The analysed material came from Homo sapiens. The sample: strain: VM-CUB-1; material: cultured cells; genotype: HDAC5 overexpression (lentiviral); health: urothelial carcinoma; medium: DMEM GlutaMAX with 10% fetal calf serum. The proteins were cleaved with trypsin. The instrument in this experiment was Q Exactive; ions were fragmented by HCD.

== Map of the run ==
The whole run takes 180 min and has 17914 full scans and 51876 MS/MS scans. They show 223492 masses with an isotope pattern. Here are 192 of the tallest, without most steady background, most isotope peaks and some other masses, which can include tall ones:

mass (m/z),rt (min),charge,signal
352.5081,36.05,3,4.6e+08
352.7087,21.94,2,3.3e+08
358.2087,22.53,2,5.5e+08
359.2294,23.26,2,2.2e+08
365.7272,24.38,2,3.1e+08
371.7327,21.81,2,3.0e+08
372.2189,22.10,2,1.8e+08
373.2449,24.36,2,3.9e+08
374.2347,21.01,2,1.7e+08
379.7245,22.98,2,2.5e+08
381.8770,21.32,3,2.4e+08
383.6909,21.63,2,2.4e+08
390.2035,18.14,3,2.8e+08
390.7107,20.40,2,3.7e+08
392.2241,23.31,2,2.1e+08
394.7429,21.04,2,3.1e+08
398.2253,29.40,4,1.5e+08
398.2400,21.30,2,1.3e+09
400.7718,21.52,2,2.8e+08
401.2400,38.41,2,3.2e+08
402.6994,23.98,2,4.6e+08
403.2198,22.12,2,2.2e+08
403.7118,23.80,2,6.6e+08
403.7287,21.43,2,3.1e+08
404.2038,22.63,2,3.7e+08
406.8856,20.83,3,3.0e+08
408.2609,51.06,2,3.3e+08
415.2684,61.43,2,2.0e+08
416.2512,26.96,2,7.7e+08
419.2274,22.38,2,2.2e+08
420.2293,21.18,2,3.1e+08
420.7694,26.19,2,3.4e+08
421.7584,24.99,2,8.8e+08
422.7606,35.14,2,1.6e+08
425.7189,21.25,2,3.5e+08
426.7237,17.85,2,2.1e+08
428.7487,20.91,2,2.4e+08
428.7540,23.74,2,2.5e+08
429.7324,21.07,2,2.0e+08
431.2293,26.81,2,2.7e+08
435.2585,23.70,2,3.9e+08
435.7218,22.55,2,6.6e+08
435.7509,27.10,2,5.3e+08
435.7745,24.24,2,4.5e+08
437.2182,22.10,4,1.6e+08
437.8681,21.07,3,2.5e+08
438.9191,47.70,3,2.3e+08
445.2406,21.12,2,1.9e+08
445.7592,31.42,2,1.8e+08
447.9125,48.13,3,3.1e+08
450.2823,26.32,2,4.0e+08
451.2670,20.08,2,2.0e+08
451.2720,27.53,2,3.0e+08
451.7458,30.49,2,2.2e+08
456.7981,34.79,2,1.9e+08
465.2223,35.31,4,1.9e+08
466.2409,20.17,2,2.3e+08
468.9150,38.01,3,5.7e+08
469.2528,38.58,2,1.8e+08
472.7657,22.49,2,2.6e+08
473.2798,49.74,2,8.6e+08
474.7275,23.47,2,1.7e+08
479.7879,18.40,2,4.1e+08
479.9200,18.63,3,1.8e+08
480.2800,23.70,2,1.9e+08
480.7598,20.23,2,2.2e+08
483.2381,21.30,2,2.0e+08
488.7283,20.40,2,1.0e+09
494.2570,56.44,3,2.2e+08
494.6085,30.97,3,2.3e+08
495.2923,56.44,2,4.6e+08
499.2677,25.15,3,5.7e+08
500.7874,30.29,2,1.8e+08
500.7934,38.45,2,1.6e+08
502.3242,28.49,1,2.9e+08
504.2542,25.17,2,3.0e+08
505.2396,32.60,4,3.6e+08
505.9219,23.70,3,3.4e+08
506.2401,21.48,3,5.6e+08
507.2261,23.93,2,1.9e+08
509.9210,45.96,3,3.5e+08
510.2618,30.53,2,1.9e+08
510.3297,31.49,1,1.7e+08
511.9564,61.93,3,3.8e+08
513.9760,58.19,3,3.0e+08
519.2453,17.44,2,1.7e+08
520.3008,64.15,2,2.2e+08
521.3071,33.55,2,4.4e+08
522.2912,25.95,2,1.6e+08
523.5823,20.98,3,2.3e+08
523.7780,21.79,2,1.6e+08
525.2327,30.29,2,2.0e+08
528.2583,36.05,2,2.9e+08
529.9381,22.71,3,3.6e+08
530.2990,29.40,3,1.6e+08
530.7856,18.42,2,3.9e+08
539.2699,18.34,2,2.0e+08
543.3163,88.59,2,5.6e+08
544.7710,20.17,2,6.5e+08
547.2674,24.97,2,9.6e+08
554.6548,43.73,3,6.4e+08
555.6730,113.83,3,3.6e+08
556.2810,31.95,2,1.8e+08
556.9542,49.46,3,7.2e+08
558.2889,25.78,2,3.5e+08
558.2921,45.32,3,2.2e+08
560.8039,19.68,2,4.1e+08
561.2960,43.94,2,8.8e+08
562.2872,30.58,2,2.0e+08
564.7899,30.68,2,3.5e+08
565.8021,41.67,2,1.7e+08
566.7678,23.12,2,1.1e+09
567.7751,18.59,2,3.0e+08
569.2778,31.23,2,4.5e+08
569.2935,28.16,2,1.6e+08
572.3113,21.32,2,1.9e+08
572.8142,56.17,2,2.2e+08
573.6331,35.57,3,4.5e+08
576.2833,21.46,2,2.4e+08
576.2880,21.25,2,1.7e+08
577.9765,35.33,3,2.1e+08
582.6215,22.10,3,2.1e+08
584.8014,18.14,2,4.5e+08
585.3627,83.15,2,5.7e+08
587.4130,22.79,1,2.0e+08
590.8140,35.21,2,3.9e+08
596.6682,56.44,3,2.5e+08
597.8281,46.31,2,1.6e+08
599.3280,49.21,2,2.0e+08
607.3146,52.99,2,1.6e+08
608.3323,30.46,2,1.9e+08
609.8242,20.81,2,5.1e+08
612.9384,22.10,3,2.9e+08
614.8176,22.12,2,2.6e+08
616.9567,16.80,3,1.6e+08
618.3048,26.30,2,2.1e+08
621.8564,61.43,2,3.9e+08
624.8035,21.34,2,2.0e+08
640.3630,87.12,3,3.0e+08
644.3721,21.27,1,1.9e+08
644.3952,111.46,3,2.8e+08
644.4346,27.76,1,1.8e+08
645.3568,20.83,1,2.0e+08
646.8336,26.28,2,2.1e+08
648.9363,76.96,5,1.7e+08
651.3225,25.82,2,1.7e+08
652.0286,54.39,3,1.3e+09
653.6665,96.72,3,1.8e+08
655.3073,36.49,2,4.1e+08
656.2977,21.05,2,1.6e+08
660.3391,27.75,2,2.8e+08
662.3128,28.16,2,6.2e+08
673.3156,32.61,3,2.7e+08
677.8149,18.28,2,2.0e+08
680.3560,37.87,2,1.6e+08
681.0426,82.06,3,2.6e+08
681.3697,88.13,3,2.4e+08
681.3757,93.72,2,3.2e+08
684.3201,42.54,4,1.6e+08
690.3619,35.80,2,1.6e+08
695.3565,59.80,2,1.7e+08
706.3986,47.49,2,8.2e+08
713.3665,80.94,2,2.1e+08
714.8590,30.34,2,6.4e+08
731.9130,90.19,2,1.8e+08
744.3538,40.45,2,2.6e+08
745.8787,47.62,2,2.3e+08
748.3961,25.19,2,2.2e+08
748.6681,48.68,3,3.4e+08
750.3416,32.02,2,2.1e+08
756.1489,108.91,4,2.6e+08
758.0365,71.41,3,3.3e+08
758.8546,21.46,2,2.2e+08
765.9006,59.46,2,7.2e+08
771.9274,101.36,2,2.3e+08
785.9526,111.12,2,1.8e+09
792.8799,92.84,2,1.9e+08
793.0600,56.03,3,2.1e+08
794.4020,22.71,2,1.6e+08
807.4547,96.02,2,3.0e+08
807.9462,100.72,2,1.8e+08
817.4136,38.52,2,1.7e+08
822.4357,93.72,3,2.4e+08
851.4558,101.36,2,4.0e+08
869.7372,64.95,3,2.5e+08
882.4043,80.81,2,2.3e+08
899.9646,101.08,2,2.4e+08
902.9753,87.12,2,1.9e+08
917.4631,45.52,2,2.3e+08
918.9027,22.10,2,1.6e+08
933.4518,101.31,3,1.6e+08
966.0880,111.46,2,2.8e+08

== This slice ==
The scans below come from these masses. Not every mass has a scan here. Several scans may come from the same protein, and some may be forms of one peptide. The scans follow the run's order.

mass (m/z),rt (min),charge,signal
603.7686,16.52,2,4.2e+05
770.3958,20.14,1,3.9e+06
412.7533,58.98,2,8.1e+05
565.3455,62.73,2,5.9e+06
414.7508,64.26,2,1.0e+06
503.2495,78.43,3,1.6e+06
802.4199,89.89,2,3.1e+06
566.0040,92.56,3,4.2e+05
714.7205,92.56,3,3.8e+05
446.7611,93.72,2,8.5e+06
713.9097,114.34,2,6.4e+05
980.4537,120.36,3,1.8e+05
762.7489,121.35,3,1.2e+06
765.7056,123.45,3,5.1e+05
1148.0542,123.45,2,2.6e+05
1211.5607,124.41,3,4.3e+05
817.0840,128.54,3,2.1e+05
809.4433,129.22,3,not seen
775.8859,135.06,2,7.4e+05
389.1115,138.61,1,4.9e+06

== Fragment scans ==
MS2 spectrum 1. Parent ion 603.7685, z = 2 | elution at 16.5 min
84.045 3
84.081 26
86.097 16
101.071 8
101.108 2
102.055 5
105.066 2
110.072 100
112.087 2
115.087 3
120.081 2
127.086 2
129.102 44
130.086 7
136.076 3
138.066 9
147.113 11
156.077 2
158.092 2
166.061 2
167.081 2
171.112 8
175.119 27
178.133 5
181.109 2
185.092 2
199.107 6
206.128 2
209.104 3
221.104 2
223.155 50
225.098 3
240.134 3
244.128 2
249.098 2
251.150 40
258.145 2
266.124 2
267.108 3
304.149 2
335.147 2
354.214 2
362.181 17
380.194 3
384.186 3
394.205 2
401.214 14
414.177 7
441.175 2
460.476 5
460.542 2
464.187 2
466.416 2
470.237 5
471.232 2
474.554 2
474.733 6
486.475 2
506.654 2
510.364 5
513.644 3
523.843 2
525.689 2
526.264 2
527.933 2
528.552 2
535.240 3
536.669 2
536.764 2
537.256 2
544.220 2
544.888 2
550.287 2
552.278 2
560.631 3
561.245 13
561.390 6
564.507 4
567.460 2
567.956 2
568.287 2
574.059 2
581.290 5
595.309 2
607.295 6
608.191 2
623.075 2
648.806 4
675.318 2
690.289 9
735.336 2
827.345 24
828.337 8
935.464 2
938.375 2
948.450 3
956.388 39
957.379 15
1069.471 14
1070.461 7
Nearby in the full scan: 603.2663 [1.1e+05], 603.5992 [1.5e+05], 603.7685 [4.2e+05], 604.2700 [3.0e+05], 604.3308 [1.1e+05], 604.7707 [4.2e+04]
Assigned peaks:
175.12,y(1)+ +R
401.21,y(3)+ +PE
561.25,y(4)+ +C[Carbamidomethyl]
690.29,y(5)+ +E
827.35,y(6)+ +H
414.18,y(6)++
956.39,y(7)+ +E
1069.47,y(8)+ +L
535.24,y(8)++
251.15,b(2)+ +HL
380.19,b(3)+ +E
158.09,y(1)-NH3+
384.19,y(3)-NH3+
544.22,y(4)-NH3+
938.38,y(7)-H2O+
362.18,b(3)-H2O+
223.16,a(2)+
249.10,int EH-H2O
267.11,int EH
84.05,immonium E-H2O
86.10,immonium L/I
102.06,immonium E
110.07,immonium H
112.09,immonium R-NH3
Best candidate: HLEHEC[Carbamidomethyl]PER
Match confidence: confident, 99%
From: TNF receptor-associated factor 2 (TRAF2, Q12933)

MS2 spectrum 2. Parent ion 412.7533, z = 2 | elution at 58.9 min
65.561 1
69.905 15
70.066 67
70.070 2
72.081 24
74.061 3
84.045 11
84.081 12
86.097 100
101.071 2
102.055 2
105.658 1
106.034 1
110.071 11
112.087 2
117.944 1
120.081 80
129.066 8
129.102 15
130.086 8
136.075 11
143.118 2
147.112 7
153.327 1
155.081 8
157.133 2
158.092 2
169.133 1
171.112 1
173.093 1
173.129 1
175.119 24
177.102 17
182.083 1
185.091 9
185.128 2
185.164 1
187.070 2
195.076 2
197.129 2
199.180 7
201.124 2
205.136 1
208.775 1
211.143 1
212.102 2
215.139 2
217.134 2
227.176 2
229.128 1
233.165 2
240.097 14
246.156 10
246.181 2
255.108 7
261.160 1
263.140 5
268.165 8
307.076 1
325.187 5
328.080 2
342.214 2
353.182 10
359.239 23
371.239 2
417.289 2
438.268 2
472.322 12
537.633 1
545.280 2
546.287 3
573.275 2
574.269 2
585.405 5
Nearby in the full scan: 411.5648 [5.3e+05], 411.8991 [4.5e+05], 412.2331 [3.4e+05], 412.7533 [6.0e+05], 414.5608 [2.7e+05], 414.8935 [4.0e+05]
Assigned peaks:
175.12,y(1)+ +R
246.16,y(2)+ +A
359.24,y(3)+ +L
472.32,y(4)+ +I
585.41,y(5)+ +L
240.10,b(2)+ +[Gln->pyro-Glu]-QQ
353.18,b(3)+ +L
158.09,y(1)-NH3+
229.13,y(2)-NH3+
342.21,y(3)-NH3+
84.05,a(1)+
212.10,a(2)+
325.19,a(3)+
86.10,immonium L/I
101.07,immonium Q
112.09,immonium R-NH3
Best candidate: [Gln->pyro-Glu]-QQLILAR
Match confidence: confident, 99%
From: 26S proteasome non-ATPase regulatory subunit 8 (PSMD8, P48556)

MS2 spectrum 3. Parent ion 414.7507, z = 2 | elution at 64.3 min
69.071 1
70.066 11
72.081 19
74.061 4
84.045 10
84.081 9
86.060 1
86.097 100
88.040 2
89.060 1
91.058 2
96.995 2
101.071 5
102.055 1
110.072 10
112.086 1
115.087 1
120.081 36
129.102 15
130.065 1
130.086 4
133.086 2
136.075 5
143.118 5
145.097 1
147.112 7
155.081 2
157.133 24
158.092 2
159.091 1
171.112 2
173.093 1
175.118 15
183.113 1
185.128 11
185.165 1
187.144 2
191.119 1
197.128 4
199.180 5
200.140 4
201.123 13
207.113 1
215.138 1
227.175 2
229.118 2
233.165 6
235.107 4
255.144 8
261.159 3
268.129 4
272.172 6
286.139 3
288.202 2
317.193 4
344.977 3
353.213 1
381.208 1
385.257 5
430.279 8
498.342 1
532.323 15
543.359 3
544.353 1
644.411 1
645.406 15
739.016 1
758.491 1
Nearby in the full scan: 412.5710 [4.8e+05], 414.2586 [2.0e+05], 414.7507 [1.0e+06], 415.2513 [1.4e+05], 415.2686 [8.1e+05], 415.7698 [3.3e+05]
Assigned peaks:
175.12,y(1)+ +R
317.19,y(3)+ +AA
430.28,y(4)+ +L
543.36,y(5)+ +L
644.41,y(6)+ +T
286.14,b(3)+ +[Acetyl]-AAT
158.09,y(1)-NH3+
268.13,b(3)-H2O+
381.21,b(4)-H2O+
86.06,a(1)+
74.06,immonium T
86.10,immonium L/I
112.09,immonium R-NH3
Best candidate: [Acetyl]-AATLLAAR
Match confidence: confident, 99%
From: Proteasome subunit beta type-6 (PSMB6, P28072)

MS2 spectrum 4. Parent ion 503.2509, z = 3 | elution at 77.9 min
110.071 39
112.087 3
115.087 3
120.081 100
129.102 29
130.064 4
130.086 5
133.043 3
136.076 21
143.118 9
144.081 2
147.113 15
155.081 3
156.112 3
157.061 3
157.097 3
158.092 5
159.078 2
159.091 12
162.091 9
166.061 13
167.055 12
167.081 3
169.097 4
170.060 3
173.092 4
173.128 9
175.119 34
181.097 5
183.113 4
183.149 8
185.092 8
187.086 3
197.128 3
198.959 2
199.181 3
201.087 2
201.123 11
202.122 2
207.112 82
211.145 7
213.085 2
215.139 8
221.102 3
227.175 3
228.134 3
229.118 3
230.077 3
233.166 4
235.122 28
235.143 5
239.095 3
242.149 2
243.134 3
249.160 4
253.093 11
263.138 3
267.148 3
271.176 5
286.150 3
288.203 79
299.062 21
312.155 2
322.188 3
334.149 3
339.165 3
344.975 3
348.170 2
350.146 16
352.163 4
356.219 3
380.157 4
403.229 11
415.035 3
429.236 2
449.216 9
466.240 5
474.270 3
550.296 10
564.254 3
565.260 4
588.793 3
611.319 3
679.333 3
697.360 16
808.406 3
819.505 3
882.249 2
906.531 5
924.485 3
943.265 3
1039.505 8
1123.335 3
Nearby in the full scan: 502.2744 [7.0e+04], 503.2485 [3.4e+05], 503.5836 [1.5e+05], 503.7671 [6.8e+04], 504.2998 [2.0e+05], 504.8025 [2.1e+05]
Assigned peaks:
175.12,y(1)+ +R
288.20,y(2)+ +L
403.23,y(3)+ +D
202.12,y(3)++
550.30,y(4)+ +F
697.36,y(5)+ +F
924.49,y(7)+ +VQ
1039.51,y(8)+ +D
588.79,y(9)++ +H
158.09,y(1)-NH3+
271.18,y(2)-NH3+
808.41,y(6)-NH3+
207.11,a(2)+
201.12,int DL-CO
228.13,int VQ
229.12,int DL
253.09,int HD
350.15,int PHD
352.16,int HDV
449.22,int PHDV
110.07,immonium H
112.09,immonium R-NH3
120.08,immonium F
Best candidate: SFPHDVQFFDLR
Match confidence: confident, 99%
From: Chaperone Ric-8A (RIC8A, Q9NPQ8)

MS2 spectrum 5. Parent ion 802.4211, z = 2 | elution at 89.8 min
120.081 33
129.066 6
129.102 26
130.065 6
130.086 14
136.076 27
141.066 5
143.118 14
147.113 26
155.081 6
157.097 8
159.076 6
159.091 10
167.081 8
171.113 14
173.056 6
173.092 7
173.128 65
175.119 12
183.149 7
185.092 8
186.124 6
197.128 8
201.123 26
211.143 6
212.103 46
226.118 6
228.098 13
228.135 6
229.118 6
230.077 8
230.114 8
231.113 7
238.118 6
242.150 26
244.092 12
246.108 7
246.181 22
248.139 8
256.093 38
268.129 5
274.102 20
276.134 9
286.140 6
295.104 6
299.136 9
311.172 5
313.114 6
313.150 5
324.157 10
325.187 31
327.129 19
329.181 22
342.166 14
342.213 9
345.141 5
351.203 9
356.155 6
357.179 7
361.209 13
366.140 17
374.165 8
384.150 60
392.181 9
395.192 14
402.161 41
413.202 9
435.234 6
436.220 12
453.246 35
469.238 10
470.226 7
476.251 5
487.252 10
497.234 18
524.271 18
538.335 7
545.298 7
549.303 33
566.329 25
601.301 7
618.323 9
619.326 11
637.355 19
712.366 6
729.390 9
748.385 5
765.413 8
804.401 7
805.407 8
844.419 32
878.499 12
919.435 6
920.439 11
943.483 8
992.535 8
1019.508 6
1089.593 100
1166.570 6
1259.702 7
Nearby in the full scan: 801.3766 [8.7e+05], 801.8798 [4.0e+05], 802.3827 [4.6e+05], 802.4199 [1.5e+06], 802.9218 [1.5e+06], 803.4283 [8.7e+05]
Assigned peaks:
147.11,y(1)+ +K
246.18,y(2)+ +V
361.21,y(3)+ +D
524.27,y(4)+ +Y
637.36,y(5)+ +L
765.41,y(6)+ +Q
878.50,y(7)+ +L
992.54,y(8)+ +N
1089.59,y(9)+ +P
545.30,y(9)++
1259.70,y(11)+ +GI
173.06,b(2)+ +DG
274.10,b(3)+ +T
345.14,b(4)+ +A
402.16,b(5)+ +G
129.10,y(1)-H2O+
130.09,y(1)-NH3+
748.39,y(6)-NH3+
256.09,b(3)-H2O+
327.13,b(4)-H2O+
384.15,b(5)-H2O+
497.23,b(6)-H2O+
246.11,a(3)+
374.17,a(5)+
212.10,int GTA-H2O
230.11,int GTA
242.15,int AGI
325.19,int IPN
392.18,int LYD
453.25,int PNLQ
566.33,int PNLQL
729.39,int PNLQLY
136.08,immonium Y
Best candidate: DGTAGIPNLQLYDVK
Match confidence: confident, 99%
From: Eukaryotic translation initiation factor 2A (EIF2A, Q9BY44)

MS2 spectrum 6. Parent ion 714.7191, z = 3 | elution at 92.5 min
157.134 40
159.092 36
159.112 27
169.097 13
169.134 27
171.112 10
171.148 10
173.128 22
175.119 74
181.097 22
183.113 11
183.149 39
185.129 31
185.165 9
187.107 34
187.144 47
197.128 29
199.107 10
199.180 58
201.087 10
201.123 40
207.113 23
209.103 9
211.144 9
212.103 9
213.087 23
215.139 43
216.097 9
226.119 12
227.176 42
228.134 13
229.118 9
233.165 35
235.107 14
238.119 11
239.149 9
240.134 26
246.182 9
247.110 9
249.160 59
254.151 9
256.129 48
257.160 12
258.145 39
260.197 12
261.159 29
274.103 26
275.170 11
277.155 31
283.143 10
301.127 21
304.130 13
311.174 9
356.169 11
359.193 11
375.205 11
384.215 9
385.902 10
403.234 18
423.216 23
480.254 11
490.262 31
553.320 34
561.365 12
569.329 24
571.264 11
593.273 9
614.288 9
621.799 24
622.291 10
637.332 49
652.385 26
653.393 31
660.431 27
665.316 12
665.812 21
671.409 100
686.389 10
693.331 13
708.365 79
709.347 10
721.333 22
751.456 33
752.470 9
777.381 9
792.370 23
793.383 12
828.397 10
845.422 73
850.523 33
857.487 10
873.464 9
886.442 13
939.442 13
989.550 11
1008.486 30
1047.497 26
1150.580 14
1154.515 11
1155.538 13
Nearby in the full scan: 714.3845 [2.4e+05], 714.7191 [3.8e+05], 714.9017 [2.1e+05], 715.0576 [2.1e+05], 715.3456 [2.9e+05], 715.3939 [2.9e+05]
Assigned peaks: nothing assigned
Best candidate: unassigned

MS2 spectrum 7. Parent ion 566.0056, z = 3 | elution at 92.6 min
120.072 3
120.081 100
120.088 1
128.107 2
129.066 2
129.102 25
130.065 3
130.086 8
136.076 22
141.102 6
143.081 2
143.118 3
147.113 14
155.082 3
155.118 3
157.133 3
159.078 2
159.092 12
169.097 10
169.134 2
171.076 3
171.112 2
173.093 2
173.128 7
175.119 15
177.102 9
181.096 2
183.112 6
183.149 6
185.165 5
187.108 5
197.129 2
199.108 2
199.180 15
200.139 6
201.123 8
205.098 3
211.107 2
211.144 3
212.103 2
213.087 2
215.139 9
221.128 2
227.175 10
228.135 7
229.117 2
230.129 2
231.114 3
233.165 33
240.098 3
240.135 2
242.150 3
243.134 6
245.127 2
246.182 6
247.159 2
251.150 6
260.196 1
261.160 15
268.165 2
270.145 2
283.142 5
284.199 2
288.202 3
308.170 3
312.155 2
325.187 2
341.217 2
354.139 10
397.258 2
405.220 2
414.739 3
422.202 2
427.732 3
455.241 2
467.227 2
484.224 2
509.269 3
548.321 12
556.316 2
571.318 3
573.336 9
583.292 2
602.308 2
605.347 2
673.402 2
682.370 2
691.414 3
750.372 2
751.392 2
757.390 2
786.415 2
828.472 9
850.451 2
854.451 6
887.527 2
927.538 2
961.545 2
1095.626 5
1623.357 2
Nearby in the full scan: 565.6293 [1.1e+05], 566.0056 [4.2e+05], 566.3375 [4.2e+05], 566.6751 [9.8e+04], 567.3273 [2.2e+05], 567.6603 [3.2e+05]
Assigned peaks:
147.11,y(1)+ +K
246.18,y(2)+ +V
173.13,y(3)++ +V
691.41,y(6)+ +FAQ
828.47,y(7)+ +H
414.74,y(7)++
927.54,y(8)+ +V
1095.63,y(10)+ +PA
548.32,y(10)++
605.35,y(11)++ +N
261.16,b(2)+ +FL
129.10,y(1)-H2O+
130.09,y(1)-NH3+
233.17,a(2)+
268.17,int PAV
283.14,int NPA
308.17,int AVH
325.19,int LNP
341.22,int LLN
455.24,int AVHF
120.08,immonium F
Best candidate: FLLLNPAVHFAQVVK
Match confidence: confident, 99%
From: ATP-dependent DNA helicase DDX11 (DDX11, Q96FC9) (or a close relative)

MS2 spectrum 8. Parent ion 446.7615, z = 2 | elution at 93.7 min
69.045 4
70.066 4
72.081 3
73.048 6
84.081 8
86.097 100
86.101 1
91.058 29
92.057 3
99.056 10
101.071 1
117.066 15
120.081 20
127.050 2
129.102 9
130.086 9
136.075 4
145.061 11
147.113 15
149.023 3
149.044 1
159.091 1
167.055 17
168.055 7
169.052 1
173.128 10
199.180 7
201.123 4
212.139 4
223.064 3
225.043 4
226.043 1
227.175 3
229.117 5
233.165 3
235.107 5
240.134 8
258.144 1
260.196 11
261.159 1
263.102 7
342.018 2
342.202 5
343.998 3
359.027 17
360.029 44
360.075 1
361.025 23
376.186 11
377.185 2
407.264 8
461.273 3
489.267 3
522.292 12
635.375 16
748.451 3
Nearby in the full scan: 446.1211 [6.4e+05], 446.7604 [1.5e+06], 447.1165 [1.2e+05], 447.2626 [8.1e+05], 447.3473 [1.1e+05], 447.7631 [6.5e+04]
Assigned peaks:
147.11,y(1)+ +K
260.20,y(2)+ +L
407.26,y(3)+ +F
522.29,y(4)+ +D
635.38,y(5)+ +L
145.06,b(2)+ +GS
258.14,b(3)+ +L
129.10,y(1)-H2O+
130.09,y(1)-NH3+
127.05,b(2)-H2O+
240.13,b(3)-H2O+
117.07,a(2)+
173.13,int SL-CO
199.18,int LL-CO
201.12,int SL
227.18,int LL
229.12,int LD
233.17,int FL-CO
235.11,int DF-CO
261.16,int FL
263.10,int DF
342.20,int LLD
376.19,int LDF
489.27,int LLDF
84.08,immonium K-NH3
86.10,immonium L/I
120.08,immonium F
Best candidate: GSLLDFLK
Match confidence: confident, 99%
From: Proto-oncogene tyrosine-protein kinase Src (SRC, P12931) (or a close relative)

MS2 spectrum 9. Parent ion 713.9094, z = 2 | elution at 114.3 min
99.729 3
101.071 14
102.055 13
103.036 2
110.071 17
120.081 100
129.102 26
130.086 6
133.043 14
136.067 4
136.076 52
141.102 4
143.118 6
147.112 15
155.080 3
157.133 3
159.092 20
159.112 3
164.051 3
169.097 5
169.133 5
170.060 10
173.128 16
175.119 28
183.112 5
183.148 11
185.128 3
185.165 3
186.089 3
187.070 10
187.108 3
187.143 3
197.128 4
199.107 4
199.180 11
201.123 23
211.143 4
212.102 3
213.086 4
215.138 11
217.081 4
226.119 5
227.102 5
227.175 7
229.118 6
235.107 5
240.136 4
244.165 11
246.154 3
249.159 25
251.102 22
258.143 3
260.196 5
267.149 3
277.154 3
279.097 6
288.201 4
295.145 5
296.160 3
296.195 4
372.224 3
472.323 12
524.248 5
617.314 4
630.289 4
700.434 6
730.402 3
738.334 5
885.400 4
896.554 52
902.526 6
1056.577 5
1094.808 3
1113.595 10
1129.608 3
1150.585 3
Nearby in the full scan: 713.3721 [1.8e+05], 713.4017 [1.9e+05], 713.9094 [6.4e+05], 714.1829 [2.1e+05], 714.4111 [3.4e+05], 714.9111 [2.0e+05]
Assigned peaks:
175.12,y(1)+ +R
288.20,y(2)+ +L
472.32,y(4)+ +AL
700.43,y(6)+ +LD
896.55,y(8)+ +PV
1056.58,y(9)+ +C[Carbamidomethyl]
1113.60,y(10)+ +G
201.12,b(2)+ +LS
183.11,b(2)-H2O+
296.20,b(3)-H2O+
173.13,a(2)+
258.14,int SLG
133.04,immonium C(cam)
Best candidate: LSLGC[Carbamidomethyl]PVLDALLR
Match confidence: confident, 99%
From: DNA repair protein XRCC3 (XRCC3, O43542)

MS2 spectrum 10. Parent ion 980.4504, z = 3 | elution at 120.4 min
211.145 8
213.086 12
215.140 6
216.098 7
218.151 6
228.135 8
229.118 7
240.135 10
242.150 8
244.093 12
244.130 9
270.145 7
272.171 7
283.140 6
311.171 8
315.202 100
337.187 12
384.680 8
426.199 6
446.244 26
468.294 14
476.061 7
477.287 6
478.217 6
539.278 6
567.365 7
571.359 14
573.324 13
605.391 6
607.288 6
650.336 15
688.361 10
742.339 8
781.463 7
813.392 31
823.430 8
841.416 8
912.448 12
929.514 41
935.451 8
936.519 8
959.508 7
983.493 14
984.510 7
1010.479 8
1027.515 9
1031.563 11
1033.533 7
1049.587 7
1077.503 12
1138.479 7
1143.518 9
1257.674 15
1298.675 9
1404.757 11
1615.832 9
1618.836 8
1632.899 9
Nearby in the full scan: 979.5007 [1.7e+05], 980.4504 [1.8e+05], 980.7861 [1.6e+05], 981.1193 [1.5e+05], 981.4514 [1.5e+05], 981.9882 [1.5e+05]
Assigned peaks:
218.15,y(2)+ +AK
315.20,y(3)+ +P
446.24,y(4)+ +M
650.34,y(6)+ +GF
813.39,y(7)+ +Y
912.45,y(8)+ +V
983.49,y(9)+ +A
1143.52,y(10)+ +C[Carbamidomethyl]
742.34,b(7)-NH3+
841.42,b(8)-NH3+
Best candidate: NGPIYDVVWNSSSTEFC[Carbamidomethyl]AVYGFMPAK
Match confidence: probable, 90%
From: Eukaryotic translation initiation factor 2A (EIF2A, Q9BY44)

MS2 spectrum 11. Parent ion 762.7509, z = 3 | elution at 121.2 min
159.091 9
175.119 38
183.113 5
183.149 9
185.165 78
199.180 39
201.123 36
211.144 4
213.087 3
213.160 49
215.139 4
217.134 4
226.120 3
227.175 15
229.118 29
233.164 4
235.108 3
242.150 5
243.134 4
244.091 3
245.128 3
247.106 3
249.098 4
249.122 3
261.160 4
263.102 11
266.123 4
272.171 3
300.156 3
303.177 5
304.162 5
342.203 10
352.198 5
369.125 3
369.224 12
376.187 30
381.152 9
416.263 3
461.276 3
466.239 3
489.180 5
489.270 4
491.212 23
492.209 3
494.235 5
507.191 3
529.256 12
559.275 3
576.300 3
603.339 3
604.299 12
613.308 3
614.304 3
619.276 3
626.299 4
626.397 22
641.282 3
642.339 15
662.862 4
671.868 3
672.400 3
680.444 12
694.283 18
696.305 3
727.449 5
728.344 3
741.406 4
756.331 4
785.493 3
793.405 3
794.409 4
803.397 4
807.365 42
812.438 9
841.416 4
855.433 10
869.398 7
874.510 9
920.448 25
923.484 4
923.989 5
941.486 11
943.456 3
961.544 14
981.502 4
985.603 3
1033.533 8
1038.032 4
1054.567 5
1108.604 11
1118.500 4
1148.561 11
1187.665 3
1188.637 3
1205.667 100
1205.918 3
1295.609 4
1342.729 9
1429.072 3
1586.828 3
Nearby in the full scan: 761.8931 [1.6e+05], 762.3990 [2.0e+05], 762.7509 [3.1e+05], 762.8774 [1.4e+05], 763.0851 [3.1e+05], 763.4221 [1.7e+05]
Assigned peaks:
175.12,y(1)+ +R
303.18,y(2)+ +Q
416.26,y(3)+ +I
626.40,y(5)+ +PL
727.45,y(6)+ +T
874.51,y(7)+ +F
961.54,y(8)+ +S
1108.60,y(9)+ +F
1205.67,y(10)+ +P
603.34,y(10)++
1342.73,y(11)+ +H
671.87,y(11)++
793.41,y(13)++ +DQ
923.48,y(15)++ +FL
213.16,b(2)+ +VL
1187.67,y(10)-H2O+
1188.64,y(10)-NH3+
662.86,y(11)-H2O++
185.17,a(2)+
342.20,int LLD
376.19,int LDF
381.15,int DQH
489.27,int LLDF
491.21,int DFLD
494.24,int LDQH
923.99,y(15)++ M+1
Best candidate: VLLDFLDQHPFSFTPLIQR
Match confidence: confident, 99%
From: Importin-11 (IPO11, Q9UI26)

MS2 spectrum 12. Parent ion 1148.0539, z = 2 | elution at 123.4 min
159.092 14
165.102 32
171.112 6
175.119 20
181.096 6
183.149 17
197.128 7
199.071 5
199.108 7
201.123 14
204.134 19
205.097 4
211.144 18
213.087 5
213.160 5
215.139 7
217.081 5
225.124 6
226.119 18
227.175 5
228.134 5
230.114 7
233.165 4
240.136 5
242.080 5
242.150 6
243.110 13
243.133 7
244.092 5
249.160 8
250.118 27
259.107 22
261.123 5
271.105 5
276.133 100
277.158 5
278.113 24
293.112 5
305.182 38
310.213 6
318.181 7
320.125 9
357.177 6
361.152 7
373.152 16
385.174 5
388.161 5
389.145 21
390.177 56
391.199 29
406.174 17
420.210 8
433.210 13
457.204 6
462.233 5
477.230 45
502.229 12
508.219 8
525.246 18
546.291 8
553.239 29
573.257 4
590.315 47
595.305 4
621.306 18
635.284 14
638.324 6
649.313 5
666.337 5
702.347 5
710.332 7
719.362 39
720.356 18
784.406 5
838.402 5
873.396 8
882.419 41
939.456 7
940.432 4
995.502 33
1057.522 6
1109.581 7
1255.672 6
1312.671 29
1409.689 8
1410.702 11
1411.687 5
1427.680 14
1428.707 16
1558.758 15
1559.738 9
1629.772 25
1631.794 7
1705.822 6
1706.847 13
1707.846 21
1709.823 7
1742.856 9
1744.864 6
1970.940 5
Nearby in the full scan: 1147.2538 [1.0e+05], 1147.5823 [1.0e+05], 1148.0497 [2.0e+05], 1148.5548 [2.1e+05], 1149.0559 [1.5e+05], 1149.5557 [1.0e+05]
Assigned peaks:
204.13,y(2)+ +GK
305.18,y(3)+ +T
420.21,y(4)+ +D
477.23,y(5)+ +G
590.32,y(6)+ +L
719.36,y(7)+ +E
882.42,y(8)+ +Y
995.50,y(9)+ +L
1255.67,y(11)+ +FL
1312.67,y(12)+ +G
1427.68,y(13)+ +D
1558.76,y(14)+ +M
1629.77,y(15)+ +A
1742.86,y(16)+ +L
276.13,b(2)+ +FQ
390.18,b(3)+ +N
553.24,b(4)+ +Y
666.34,b(5)+ +L
1705.82,b(14)+
546.29,y(10)-NH3++
1409.69,y(13)-H2O+
1410.70,y(13)-NH3+
259.11,b(2)-NH3+
373.15,b(3)-NH3+
1559.74,b(13)-NH3+
525.25,a(4)+
171.11,int LG
199.07,int DT-H2O
205.10,int GF
215.14,int EL-CO
217.08,int DT
225.12,int EL-H2O
227.18,int LL
243.11,int QN
243.13,int EL
250.12,int NY-CO
278.11,int NY
293.11,int YE
318.18,int GFL
320.13,int DGF
391.20,int NYL
406.17,int QNY
433.21,int DGFL
462.23,int NYLA
Best candidate: FQNYLAMDGFLLYELGDTGK
Match confidence: confident, 99%
From: Protein disulfide-isomerase TMX3 (TMX3, Q96JJ7)

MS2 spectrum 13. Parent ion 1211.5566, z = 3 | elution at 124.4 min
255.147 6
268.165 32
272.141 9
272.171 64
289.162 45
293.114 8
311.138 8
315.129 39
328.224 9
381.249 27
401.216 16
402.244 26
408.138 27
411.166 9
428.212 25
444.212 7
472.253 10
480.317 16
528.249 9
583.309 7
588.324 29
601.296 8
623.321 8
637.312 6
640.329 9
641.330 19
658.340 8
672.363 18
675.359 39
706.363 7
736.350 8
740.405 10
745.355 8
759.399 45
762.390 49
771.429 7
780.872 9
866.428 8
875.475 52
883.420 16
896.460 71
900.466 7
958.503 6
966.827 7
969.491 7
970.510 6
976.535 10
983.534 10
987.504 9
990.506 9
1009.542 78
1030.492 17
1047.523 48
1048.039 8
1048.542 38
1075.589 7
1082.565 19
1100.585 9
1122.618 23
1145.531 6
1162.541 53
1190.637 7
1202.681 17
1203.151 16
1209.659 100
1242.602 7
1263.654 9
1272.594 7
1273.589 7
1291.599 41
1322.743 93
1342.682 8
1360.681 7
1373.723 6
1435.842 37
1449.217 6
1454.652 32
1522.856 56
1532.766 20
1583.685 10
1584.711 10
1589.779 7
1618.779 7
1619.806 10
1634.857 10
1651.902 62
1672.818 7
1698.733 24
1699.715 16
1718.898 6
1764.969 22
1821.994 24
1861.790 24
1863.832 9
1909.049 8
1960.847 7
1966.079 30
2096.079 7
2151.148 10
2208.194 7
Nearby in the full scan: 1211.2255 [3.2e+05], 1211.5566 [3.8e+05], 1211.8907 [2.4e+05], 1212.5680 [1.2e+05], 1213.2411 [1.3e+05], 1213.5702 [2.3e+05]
Assigned peaks:
289.16,y(2)+ +NR
402.24,y(3)+ +I
588.32,y(4)+ +W
675.36,y(5)+ +S
762.39,y(6)+ +S
875.48,y(7)+ +L
990.51,y(8)+ +D
1047.52,y(9)+ +G
1162.54,y(10)+ +D
1291.60,y(11)+ +E
1454.65,y(12)+ +Y
1583.69,y(13)+ +E
1698.73,y(14)+ +D
1861.79,y(15)+ +Y
1960.85,y(16)+ +V
528.25,b(5)+
641.33,b(6)+ +L
740.41,b(7)+ +V
1360.68,b(12)+
272.14,y(2)-NH3+
658.34,y(5)-NH3+
745.36,y(6)-NH3+
1030.49,y(9)-NH3+
1145.53,y(10)-NH3+
1273.59,y(11)-H2O+
411.17,b(4)-H2O+
623.32,b(6)-H2O+
1242.60,b(11)-NH3+
1342.68,b(12)-H2O+
268.17,int PAV
381.25,int PAVL
408.14,int YDE
480.32,int PAVLV
Best candidate: EMPAVLVFKDETYFVYDEYEDGDLSSWINR isolated at M+2
Match confidence: confident, 99%
From: Protein disulfide-isomerase TMX3 (TMX3, Q96JJ7)

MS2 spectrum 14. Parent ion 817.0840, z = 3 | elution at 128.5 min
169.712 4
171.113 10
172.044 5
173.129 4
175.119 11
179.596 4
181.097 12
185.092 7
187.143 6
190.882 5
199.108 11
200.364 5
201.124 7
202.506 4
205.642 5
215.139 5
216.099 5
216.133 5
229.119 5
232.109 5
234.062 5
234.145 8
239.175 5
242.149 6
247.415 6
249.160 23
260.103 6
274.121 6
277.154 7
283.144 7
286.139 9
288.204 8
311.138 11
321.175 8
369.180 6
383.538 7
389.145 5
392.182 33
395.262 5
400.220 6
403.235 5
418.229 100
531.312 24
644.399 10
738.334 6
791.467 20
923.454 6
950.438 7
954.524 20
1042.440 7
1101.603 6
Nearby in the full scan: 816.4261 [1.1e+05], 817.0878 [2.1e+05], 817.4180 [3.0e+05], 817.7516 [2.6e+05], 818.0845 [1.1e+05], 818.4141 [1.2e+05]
Assigned peaks:
234.15,y(2)+ +SK
321.18,y(3)+ +S
418.23,y(4)+ +P
531.31,y(5)+ +L
644.40,y(6)+ +L
791.47,y(7)+ +F
954.52,y(8)+ +Y
1101.60,y(9)+ +F
277.15,b(2)+ +IY
392.18,b(3)+ +D
950.44,b(8)+
216.13,y(2)-H2O+
400.22,y(4)-H2O+
249.16,a(2)+
171.11,int PT-CO
173.13,int LS-CO
181.10,int PT-H2O
185.09,int SP
199.11,int PT
201.12,int LS
229.12,int DL
274.12,int LC[Carbamidomethyl]
283.14,int FY-CO
286.14,int VDA
311.14,int FY
Best candidate: IYDLC[Carbamidomethyl]VDALSPTFYFLLPSSK
Match confidence: confident, 99%
From: E3 ubiquitin-protein ligase UBR4 (UBR4, Q5T4S7)

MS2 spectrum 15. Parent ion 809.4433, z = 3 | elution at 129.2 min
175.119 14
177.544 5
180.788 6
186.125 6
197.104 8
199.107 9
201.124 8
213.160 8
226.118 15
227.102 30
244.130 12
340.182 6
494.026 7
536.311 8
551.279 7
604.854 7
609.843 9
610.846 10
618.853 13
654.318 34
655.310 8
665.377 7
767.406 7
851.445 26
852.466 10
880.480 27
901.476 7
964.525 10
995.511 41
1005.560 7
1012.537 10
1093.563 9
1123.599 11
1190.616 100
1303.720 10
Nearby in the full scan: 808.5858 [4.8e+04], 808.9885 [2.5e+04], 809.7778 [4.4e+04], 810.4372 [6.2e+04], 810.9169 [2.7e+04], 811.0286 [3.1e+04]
Assigned peaks:
175.12,y(1)+ +R
536.31,y(4)+ +TLF
851.45,y(6)+ +WE
964.53,y(7)+ +I
1093.56,y(8)+ +E
1190.62,y(9)+ +P
1303.72,y(10)+ +L
654.32,b(6)+
767.41,b(7)+ +I
880.48,b(8)+ +I
995.51,b(9)+ +D
1123.60,b(10)+ +K
618.85,b(11)++ +L
197.10,b(2)-NH3+
609.84,b(11)-H2O++
199.11,int PE-CO
227.10,int PE
244.13,int DK
655.31,int PEIWE
Best candidate: GRPLDDIIDKLPEIWETLFR
Match confidence: confident, 99%
From: Proteasome adapter and scaffold protein ECM29 (ECPAS, Q5VYK3)

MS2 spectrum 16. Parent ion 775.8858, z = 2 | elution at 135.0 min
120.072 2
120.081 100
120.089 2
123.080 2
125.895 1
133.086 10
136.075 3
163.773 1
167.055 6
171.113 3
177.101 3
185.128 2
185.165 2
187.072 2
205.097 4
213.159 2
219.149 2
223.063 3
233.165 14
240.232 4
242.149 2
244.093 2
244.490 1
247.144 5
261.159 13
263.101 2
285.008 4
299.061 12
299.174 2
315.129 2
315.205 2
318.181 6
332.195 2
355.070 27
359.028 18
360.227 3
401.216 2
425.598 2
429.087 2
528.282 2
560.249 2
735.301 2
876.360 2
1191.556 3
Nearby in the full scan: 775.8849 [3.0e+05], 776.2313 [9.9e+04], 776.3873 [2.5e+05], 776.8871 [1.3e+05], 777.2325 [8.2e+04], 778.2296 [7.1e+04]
Assigned peaks: nothing assigned
Best candidate: unidentified

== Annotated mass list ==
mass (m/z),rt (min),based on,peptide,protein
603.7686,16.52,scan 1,HLEHEC[Carbamidomethyl]PER,TRAF2
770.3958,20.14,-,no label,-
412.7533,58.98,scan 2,[Gln->pyro-Glu]-QQLILAR,PSMD8
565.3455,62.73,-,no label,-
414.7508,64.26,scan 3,[Acetyl]-AATLLAAR,PSMB6
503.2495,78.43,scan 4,SFPHDVQFFDLR,RIC8A
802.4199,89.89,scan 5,DGTAGIPNLQLYDVK,EIF2A
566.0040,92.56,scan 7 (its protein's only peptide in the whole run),FLLLNPAVHFAQVVK,DDX11 (or a close relative) (rests on one peptide)
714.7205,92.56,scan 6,no label,-
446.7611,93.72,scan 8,GSLLDFLK,SRC (or a close relative)
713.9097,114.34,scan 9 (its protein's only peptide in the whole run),LSLGC[Carbamidomethyl]PVLDALLR,XRCC3 (rests on one peptide)
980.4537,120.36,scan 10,NGPIYDVVWNSSSTEFC[Carbamidomethyl]AVYGFMPAK,EIF2A
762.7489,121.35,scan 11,VLLDFLDQHPFSFTPLIQR,IPO11
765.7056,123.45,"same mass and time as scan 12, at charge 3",FQNYLAMDGFLLYELGDTGK,TMX3
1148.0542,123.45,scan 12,FQNYLAMDGFLLYELGDTGK,TMX3
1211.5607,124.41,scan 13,EMPAVLVFKDETYFVYDEYEDGDLSSWINR isolated at M+2,TMX3
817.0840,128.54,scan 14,IYDLC[Carbamidomethyl]VDALSPTFYFLLPSSK,UBR4
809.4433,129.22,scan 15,GRPLDDIIDKLPEIWETLFR,ECPAS
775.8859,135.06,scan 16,no label,-
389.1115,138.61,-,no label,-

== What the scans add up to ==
- Scans 5 and 10: 2 peptides of Eukaryotic translation initiation factor 2A (EIF2A, Q9BY44). These scans cover residues 101-115 and 273-298 of its 585 residues.
- Scans 12 and 13: 2 peptides of Protein disulfide-isomerase TMX3 (TMX3, Q96JJ7). These scans cover residues 196-225 and 228-247 of its 454 residues.